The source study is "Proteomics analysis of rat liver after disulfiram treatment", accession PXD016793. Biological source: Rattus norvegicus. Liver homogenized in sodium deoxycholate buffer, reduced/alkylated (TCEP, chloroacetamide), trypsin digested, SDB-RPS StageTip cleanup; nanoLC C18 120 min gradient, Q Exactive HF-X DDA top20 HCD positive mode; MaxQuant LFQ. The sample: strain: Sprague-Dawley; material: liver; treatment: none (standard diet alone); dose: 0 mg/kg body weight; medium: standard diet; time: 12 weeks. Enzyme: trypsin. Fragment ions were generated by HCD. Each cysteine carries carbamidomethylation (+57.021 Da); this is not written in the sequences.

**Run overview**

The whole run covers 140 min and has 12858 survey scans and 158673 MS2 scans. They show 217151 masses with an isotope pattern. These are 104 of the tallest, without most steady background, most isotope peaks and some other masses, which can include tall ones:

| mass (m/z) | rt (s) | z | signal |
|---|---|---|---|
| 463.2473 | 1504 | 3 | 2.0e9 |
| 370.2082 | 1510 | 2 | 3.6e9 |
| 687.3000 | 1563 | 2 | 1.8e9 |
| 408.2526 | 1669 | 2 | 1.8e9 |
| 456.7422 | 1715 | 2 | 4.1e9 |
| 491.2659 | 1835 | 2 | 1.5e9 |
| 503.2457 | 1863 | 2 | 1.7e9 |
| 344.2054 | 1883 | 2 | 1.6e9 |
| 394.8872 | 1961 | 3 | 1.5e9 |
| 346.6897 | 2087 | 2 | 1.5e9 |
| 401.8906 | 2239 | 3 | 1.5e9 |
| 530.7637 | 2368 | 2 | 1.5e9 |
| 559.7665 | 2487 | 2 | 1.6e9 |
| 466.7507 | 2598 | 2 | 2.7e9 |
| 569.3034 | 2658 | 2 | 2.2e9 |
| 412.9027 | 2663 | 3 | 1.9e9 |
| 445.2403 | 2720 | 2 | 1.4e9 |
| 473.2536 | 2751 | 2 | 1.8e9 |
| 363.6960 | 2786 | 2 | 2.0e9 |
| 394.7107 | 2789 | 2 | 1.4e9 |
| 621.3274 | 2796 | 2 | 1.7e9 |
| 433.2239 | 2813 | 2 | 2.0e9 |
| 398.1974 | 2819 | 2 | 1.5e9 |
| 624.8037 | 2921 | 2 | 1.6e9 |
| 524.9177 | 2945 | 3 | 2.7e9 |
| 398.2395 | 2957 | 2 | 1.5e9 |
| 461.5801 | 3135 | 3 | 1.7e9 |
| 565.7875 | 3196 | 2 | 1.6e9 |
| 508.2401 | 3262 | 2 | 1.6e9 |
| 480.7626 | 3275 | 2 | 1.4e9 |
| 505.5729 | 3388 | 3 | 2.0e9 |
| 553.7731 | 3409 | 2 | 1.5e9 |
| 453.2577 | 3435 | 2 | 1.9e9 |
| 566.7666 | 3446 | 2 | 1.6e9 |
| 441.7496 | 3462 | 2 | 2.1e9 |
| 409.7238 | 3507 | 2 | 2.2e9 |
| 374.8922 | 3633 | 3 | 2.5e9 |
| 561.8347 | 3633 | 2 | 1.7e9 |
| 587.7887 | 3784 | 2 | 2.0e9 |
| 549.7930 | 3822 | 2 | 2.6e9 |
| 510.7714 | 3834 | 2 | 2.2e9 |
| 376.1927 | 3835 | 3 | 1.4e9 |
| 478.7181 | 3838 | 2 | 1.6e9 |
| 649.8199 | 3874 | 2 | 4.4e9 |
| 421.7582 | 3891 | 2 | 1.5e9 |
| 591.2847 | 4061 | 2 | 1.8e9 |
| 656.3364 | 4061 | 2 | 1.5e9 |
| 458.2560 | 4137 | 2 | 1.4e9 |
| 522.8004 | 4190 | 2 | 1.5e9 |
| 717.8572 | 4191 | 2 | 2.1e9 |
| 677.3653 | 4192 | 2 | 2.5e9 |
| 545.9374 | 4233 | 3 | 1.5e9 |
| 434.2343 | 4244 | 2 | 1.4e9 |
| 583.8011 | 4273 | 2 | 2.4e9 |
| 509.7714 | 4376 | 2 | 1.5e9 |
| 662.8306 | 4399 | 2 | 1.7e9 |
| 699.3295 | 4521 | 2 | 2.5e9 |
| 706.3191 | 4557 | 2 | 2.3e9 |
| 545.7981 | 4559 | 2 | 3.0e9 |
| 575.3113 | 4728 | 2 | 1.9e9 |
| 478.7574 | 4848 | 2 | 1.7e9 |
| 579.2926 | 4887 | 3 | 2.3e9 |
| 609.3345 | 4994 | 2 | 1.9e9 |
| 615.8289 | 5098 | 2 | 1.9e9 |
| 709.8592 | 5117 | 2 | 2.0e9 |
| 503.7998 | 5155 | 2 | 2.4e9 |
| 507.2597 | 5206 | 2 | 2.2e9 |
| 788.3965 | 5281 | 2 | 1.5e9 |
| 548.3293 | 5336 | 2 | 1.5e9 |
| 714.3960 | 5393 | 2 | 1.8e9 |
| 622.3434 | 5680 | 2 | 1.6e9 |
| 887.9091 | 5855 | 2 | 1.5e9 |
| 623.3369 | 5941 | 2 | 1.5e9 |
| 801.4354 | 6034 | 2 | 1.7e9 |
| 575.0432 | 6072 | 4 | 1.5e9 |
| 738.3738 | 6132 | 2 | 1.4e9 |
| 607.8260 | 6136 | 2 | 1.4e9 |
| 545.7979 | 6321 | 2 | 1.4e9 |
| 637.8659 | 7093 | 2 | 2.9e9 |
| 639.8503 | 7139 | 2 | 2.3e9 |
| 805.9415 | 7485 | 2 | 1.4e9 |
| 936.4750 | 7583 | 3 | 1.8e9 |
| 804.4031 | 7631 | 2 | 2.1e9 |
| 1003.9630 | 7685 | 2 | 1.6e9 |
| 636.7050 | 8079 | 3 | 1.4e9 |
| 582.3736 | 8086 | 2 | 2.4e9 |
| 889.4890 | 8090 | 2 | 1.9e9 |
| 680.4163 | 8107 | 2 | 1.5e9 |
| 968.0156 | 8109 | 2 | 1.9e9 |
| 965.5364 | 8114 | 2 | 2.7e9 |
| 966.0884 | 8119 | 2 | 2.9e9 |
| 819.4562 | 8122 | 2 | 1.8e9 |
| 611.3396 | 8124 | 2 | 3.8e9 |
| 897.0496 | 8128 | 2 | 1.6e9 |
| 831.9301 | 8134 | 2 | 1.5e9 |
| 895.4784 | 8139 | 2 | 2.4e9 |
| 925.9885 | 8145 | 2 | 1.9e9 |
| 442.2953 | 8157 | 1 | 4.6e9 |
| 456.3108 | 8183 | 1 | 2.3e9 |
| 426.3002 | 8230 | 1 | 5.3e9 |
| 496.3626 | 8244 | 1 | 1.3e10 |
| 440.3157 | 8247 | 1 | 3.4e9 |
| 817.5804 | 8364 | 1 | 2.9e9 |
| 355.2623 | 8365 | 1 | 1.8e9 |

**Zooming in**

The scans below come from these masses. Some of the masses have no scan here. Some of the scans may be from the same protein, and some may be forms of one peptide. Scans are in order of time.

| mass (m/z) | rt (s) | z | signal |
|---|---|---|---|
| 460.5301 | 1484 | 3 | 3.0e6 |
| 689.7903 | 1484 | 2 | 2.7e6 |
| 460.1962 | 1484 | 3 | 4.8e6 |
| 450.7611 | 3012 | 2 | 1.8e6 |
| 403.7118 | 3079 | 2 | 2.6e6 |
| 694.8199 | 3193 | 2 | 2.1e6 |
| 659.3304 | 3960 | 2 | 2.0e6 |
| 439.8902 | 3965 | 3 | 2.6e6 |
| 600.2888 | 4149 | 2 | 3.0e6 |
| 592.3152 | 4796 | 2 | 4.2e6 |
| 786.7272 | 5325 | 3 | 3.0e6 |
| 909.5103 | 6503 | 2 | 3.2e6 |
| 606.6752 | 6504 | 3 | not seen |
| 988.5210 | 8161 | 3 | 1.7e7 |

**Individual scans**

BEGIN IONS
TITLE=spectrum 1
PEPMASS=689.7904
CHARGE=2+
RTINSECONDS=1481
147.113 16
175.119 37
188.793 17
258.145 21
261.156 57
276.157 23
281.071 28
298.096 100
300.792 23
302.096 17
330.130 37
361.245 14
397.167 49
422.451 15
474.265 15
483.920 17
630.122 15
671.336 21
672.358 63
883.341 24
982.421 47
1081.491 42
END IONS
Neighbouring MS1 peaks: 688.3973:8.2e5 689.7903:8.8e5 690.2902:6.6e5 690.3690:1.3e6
Shortlist:
1) CHVVGTCSSDEK (prob. 90%)
Protein: 15-oxoprostaglandin 13-reductase (Ptgr3, D4A264)
Peak identities: 147.113 -> y1; 258.145 -> y2-H2O; 276.157 -> y2; 298.096 -> b2; 397.167 -> b3; 883.341 -> y8; 982.421 -> y9; 1081.491 -> y10

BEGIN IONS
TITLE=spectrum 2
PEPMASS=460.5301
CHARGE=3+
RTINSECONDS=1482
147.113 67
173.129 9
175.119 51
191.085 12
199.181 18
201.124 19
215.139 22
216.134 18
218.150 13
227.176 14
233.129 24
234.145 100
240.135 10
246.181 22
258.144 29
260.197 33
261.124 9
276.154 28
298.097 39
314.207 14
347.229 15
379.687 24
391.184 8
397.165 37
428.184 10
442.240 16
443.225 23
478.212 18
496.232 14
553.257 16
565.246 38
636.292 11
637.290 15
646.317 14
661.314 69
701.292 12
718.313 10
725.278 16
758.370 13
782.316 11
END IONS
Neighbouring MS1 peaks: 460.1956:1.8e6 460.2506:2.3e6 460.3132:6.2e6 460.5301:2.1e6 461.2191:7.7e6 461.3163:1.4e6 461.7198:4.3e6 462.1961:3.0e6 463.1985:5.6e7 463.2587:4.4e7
Shortlist:
1) CHVVGTCSSDEK picked at isotope +1 (prob. 99%)
Protein: 15-oxoprostaglandin 13-reductase (Ptgr3, D4A264)
Peak identities: 147.113 -> y1; 258.144 -> y2-H2O; 276.154 -> y2; 298.097 -> b2; 391.184 -> y3; 397.165 -> b3; 478.212 -> y4; 496.232 -> b4; 553.257 -> b5; 565.246 -> y5; 636.292 -> b6-H2O; 637.290 -> b6-H2O M+1; 725.278 -> y6

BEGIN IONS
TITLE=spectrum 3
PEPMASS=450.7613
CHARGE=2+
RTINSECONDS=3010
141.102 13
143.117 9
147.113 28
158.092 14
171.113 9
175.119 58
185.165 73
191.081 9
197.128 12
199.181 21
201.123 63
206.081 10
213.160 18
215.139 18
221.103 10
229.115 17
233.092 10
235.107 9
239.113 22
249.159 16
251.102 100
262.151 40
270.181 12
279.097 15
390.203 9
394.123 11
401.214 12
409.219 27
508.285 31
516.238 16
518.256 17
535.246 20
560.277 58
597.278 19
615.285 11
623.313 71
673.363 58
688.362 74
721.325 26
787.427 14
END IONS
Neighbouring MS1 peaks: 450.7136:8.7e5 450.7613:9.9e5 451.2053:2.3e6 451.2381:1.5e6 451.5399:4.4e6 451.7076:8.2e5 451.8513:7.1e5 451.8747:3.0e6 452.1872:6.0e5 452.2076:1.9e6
Shortlist:
1) IVGLGAQDK (prob. 99%)
Protein: Ficolin-1 (Fcn1, Q9WTS8)
Peak identities: 147.113 -> y1; 185.165 -> a2; 213.160 -> b2; 270.181 -> b3; 518.256 -> y5; 688.362 -> y7; 787.427 -> y8

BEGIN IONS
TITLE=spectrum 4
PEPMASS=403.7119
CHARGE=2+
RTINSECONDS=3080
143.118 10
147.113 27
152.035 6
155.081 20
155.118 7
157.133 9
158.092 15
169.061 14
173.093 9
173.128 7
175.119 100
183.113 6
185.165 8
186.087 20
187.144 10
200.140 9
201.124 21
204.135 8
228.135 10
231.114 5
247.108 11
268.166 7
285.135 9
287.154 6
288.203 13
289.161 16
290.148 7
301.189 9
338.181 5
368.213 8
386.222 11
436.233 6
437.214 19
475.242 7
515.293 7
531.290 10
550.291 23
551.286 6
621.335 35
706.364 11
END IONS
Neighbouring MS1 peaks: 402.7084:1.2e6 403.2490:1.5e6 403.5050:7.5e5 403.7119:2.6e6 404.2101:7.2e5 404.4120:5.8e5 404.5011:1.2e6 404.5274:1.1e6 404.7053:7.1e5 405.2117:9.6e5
Shortlist:
1) GQALFDR (prob. 98%)
Protein: Erythrocyte membrane protein band 4.1-like 2 (Epb41l2, A0A0G2K162)
Peak identities: 158.092 -> a2; 169.061 -> b2-NH3; 175.119 -> y1; 186.087 -> b2; 290.148 -> y2; 437.214 -> y3; 621.335 -> y5

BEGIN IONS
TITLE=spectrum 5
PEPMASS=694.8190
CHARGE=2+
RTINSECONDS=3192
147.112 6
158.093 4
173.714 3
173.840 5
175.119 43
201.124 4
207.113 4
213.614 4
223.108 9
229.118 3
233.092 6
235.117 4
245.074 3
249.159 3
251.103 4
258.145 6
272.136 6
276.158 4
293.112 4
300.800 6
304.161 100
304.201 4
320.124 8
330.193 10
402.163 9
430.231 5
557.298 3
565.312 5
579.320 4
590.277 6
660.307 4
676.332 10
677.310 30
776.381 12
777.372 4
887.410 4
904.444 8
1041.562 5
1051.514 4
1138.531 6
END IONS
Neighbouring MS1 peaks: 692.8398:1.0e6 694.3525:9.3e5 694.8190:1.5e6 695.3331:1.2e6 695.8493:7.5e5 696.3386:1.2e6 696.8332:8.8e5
Shortlist:
1) YSSFQVSGEQEK (prob. 99%)
Protein: Ficolin-1 (Fcn1, Q9WTS8)
Peak identities: 147.112 -> y1; 223.108 -> a2; 233.092 -> b2-H2O; 251.103 -> b2; 258.145 -> y2-H2O; 276.158 -> y2; 320.124 -> b3-H2O; 402.163 -> internal SGEQ; 590.277 -> y5; 677.310 -> y6; 776.381 -> y7; 887.410 -> y8-NH3; 904.444 -> y8; 1051.514 -> y9; 1138.531 -> y10

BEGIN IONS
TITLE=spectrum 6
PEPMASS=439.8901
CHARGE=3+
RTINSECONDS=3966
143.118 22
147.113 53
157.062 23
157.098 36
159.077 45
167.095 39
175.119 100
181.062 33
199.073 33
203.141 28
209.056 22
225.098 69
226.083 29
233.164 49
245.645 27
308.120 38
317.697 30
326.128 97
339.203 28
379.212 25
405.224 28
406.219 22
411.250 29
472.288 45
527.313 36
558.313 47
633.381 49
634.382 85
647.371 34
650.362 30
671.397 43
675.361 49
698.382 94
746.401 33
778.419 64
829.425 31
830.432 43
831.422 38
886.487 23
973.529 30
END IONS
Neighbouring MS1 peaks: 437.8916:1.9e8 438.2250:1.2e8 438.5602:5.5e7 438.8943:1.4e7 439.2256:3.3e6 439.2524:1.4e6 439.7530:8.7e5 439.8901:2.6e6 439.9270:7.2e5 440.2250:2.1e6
Shortlist:
1) ASDASSQLFHVR (prob. 99%)
Protein: 1-phosphatidylinositol 4,5-bisphosphate phosphodiesterase gamma-1 (Plcg1, P10686)
Peak identities: 159.077 -> b2; 175.119 -> y1; 411.250 -> y3; 558.313 -> y4; 671.397 -> y5; 886.487 -> y7; 973.529 -> y8

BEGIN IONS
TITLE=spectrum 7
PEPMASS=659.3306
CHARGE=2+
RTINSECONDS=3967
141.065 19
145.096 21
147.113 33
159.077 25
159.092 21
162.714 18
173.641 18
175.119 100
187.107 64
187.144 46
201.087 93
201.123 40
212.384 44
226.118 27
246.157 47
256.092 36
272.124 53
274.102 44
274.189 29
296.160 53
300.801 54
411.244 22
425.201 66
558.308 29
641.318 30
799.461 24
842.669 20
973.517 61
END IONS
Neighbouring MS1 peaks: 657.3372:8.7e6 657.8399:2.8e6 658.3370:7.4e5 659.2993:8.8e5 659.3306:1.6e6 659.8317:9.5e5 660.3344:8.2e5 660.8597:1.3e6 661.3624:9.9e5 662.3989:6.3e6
The same neutral mass as scan 6, in a different charge state and at about the same time. Shared peaks include scan 6's b2, y1, y3, y4 and y8.
Shortlist:
1) ASDASSQLFHVR (prob. 99%)
Protein: 1-phosphatidylinositol 4,5-bisphosphate phosphodiesterase gamma-1 (Plcg1, P10686)
Peak identities: 141.065 -> b2-H2O; 159.077 -> b2; 175.119 -> y1; 256.092 -> b3-H2O; 274.102 -> b3; 274.189 -> y2; 411.244 -> y3; 558.308 -> y4; 799.461 -> y6; 973.517 -> y8

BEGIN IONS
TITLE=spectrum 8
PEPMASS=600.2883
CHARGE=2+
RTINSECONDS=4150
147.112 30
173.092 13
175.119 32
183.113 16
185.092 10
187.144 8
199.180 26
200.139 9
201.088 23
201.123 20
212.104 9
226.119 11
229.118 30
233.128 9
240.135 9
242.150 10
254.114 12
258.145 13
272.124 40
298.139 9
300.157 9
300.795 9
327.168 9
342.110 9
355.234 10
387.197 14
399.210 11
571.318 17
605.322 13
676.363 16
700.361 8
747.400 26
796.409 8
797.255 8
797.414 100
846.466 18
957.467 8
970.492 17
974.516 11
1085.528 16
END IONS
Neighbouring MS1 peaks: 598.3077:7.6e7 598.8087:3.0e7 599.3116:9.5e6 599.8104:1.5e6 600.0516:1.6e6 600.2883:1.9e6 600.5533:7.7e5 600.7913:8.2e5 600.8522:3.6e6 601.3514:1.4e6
Shortlist:
1) EAAMPEAIPDR (prob. 99%)
Protein: Erythrocyte membrane protein band 4.1-like 2 (Epb41l2, A0A0G2K162)
Peak identities: 173.092 -> a2; 175.119 -> y1; 201.088 -> b2; 254.114 -> b3-H2O; 272.124 -> b3; 298.139 -> internal PEA; 387.197 -> y3; 399.210 -> y7 2+; 571.318 -> y5; 700.361 -> y6; 797.414 -> y7

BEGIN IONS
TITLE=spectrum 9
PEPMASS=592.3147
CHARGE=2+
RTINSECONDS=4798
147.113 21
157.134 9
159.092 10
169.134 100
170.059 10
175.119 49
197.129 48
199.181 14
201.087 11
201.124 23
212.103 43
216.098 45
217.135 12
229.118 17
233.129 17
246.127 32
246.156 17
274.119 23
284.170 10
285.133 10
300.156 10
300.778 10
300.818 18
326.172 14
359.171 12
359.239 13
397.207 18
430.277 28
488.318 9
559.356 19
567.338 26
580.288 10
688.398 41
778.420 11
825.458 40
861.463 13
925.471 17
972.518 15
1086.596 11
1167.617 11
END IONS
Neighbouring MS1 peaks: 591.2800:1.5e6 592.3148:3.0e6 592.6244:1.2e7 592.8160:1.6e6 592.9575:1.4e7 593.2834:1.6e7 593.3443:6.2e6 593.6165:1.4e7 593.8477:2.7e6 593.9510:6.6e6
Shortlist:
1) PNFHEAVTLR (prob. 99%)
Protein: 15-oxoprostaglandin 13-reductase (Ptgr3, D4A264)
Peak identities: 175.119 -> y1; 212.103 -> b2; 300.156 -> internal EAV; 359.171 -> b3; 488.318 -> y4; 559.356 -> y5; 688.398 -> y6; 825.458 -> y7; 972.518 -> y8

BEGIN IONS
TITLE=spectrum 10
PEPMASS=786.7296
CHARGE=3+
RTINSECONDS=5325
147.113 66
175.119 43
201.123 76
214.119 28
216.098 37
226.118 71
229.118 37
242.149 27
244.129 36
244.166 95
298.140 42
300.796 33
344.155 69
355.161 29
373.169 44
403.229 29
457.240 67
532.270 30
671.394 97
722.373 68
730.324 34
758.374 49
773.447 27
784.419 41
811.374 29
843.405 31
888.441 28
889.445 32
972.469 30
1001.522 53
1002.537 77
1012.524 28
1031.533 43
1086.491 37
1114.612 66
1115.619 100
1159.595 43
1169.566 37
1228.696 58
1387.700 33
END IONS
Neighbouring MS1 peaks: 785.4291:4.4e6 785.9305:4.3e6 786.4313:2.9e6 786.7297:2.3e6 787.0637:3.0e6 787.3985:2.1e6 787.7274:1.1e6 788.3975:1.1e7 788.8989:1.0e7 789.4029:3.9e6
Shortlist:
1) DKEEEVIQDIQEEKLEGGAAK (prob. 99%)
Protein: Erythrocyte membrane protein band 4.1-like 2 (Epb41l2, A0A0G2K162)
Peak identities: 147.113 -> y1; 201.123 -> y2-NH3; 226.118 -> b2-H2O; 244.129 -> b2; 355.161 -> b3-H2O; 373.169 -> b3; 403.229 -> y5; 532.270 -> y6; 730.324 -> b6; 758.374 -> y14 2+; 773.447 -> y8; 843.405 -> b7; 1031.533 -> y10; 1086.491 -> b9; 1159.595 -> y11; 1387.700 -> y13

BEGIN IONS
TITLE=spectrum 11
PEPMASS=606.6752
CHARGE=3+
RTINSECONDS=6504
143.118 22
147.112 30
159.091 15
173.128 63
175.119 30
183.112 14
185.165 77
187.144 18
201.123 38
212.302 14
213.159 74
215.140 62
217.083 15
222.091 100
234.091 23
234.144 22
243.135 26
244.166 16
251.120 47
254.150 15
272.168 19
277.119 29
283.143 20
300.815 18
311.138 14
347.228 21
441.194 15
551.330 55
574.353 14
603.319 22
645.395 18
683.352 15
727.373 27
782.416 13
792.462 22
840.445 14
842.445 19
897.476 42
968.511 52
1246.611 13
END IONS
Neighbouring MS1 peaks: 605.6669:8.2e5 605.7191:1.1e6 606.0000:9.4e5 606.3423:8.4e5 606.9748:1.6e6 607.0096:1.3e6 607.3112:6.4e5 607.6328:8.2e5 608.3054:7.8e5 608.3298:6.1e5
Shortlist:
1) VLVTAAAGGTGQFAVQLSK (prob. 90%)
Protein: 15-oxoprostaglandin 13-reductase (Ptgr3, D4A264)
Peak identities: 147.112 -> y1; 185.165 -> a2; 213.159 -> b2; 234.144 -> y2; 347.228 -> y3; 574.353 -> y5; 645.395 -> y6; 792.462 -> y7

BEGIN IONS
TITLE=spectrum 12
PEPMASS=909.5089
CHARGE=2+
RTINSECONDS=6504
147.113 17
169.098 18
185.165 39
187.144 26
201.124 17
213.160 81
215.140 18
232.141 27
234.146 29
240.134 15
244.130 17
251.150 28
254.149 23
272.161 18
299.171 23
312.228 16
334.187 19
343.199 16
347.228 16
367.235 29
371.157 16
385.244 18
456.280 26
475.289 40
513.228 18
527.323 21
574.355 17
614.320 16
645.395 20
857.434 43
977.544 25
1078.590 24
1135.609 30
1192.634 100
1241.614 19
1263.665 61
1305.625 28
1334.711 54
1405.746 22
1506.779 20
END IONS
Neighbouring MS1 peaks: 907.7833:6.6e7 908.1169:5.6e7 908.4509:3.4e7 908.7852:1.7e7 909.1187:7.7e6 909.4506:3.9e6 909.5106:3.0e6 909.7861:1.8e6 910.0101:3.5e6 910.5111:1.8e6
Same neutral mass as scan 11, at another charge and at about the same time. Recurring here: that scan's b2, y1, y2, y3, y5 and y6.
Shortlist:
1) VLVTAAAGGTGQFAVQLSK (prob. 99%)
Protein: 15-oxoprostaglandin 13-reductase (Ptgr3, D4A264)
Peak identities: 147.113 -> y1; 185.165 -> a2; 201.124 -> internal VT; 213.160 -> b2; 234.146 -> y2; 244.130 -> internal TAA; 254.149 -> internal VTA-H2O; 272.161 -> internal VTA; 299.171 -> internal AVQ; 312.228 -> b3; 343.199 -> internal VTAA; 347.228 -> y3; 385.244 -> internal LVTA; 475.289 -> y4; 574.355 -> y5; 645.395 -> y6; 977.544 -> y9; 1078.590 -> y10; 1135.609 -> y11; 1192.634 -> y12; 1263.665 -> y13; 1334.711 -> y14; 1405.746 -> y15; 1506.779 -> y16

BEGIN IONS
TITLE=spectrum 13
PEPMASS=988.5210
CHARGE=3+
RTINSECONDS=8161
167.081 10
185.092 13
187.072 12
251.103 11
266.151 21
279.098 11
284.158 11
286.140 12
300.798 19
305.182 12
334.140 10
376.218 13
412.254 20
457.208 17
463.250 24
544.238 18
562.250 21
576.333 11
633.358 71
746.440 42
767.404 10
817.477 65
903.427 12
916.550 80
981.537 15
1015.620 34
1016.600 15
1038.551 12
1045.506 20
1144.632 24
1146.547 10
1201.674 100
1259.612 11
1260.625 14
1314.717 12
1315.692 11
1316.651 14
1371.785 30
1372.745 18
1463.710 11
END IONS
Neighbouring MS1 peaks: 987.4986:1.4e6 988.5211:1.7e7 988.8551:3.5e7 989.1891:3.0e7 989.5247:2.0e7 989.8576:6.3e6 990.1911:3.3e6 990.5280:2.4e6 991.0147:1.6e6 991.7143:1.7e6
Shortlist:
1) YDPSVKPPFDIGFEGIGEVVALGLSASAK (prob. 99%)
Protein: 15-oxoprostaglandin 13-reductase (Ptgr3, D4A264)
Peak identities: 167.081 -> internal PS-H2O; 185.092 -> internal PS; 187.072 -> internal EG; 251.103 -> a2; 266.151 -> internal PSV-H2O; 279.098 -> b2; 284.158 -> internal PSV; 286.140 -> internal DIG; 305.182 -> y3; 334.140 -> internal GFE; 376.218 -> y4; 412.254 -> internal PSVK; 457.208 -> internal PPFD; 463.250 -> y5; 544.238 -> b5-H2O; 562.250 -> b5; 576.333 -> y6; 633.358 -> y7; 746.440 -> y8; 817.477 -> y9; 916.550 -> y10; 1015.620 -> y11; 1146.547 -> b10; 1201.674 -> y13; 1316.651 -> b12; 1371.785 -> y15; 1463.710 -> b13

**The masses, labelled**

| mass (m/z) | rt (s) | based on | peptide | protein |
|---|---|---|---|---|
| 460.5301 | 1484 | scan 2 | CHVVGTCSSDEK picked at isotope +1 | Ptgr3 |
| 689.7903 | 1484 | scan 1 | CHVVGTCSSDEK | Ptgr3 |
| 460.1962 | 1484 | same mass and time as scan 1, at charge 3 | CHVVGTCSSDEK | Ptgr3 |
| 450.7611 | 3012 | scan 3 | IVGLGAQDK | Fcn1 |
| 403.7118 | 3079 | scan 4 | GQALFDR | Epb41l2 |
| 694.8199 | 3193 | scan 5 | YSSFQVSGEQEK | Fcn1 |
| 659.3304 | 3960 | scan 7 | ASDASSQLFHVR | Plcg1 |
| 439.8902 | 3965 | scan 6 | ASDASSQLFHVR | Plcg1 |
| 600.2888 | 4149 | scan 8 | EAAMPEAIPDR | Epb41l2 |
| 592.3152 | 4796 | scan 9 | PNFHEAVTLR | Ptgr3 |
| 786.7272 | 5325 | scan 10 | DKEEEVIQDIQEEKLEGGAAK | Epb41l2 |
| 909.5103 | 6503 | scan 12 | VLVTAAAGGTGQFAVQLSK | Ptgr3 |
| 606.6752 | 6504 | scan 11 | VLVTAAAGGTGQFAVQLSK | Ptgr3 |
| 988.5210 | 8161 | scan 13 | YDPSVKPPFDIGFEGIGEVVALGLSASAK | Ptgr3 |

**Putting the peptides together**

- Scans 1, 2, 9, 11, 12 and 13: 4 peptides of 15-oxoprostaglandin 13-reductase (Ptgr3, D4A264). These scans cover residues 43-52, 86-114, 176-194 and 198-209 of its 377 residues.
- Scans 3 and 5: 2 peptides of Ficolin-1 (Fcn1, Q9WTS8). These scans cover residues 33-41 and 228-239 of its 335 residues.
- Scans 4, 8 and 10: 3 peptides of Erythrocyte membrane protein band 4.1-like 2 (Epb41l2, A0A0G2K162). These scans cover residues 166-186, 235-241 and 834-844 of its 1048 residues.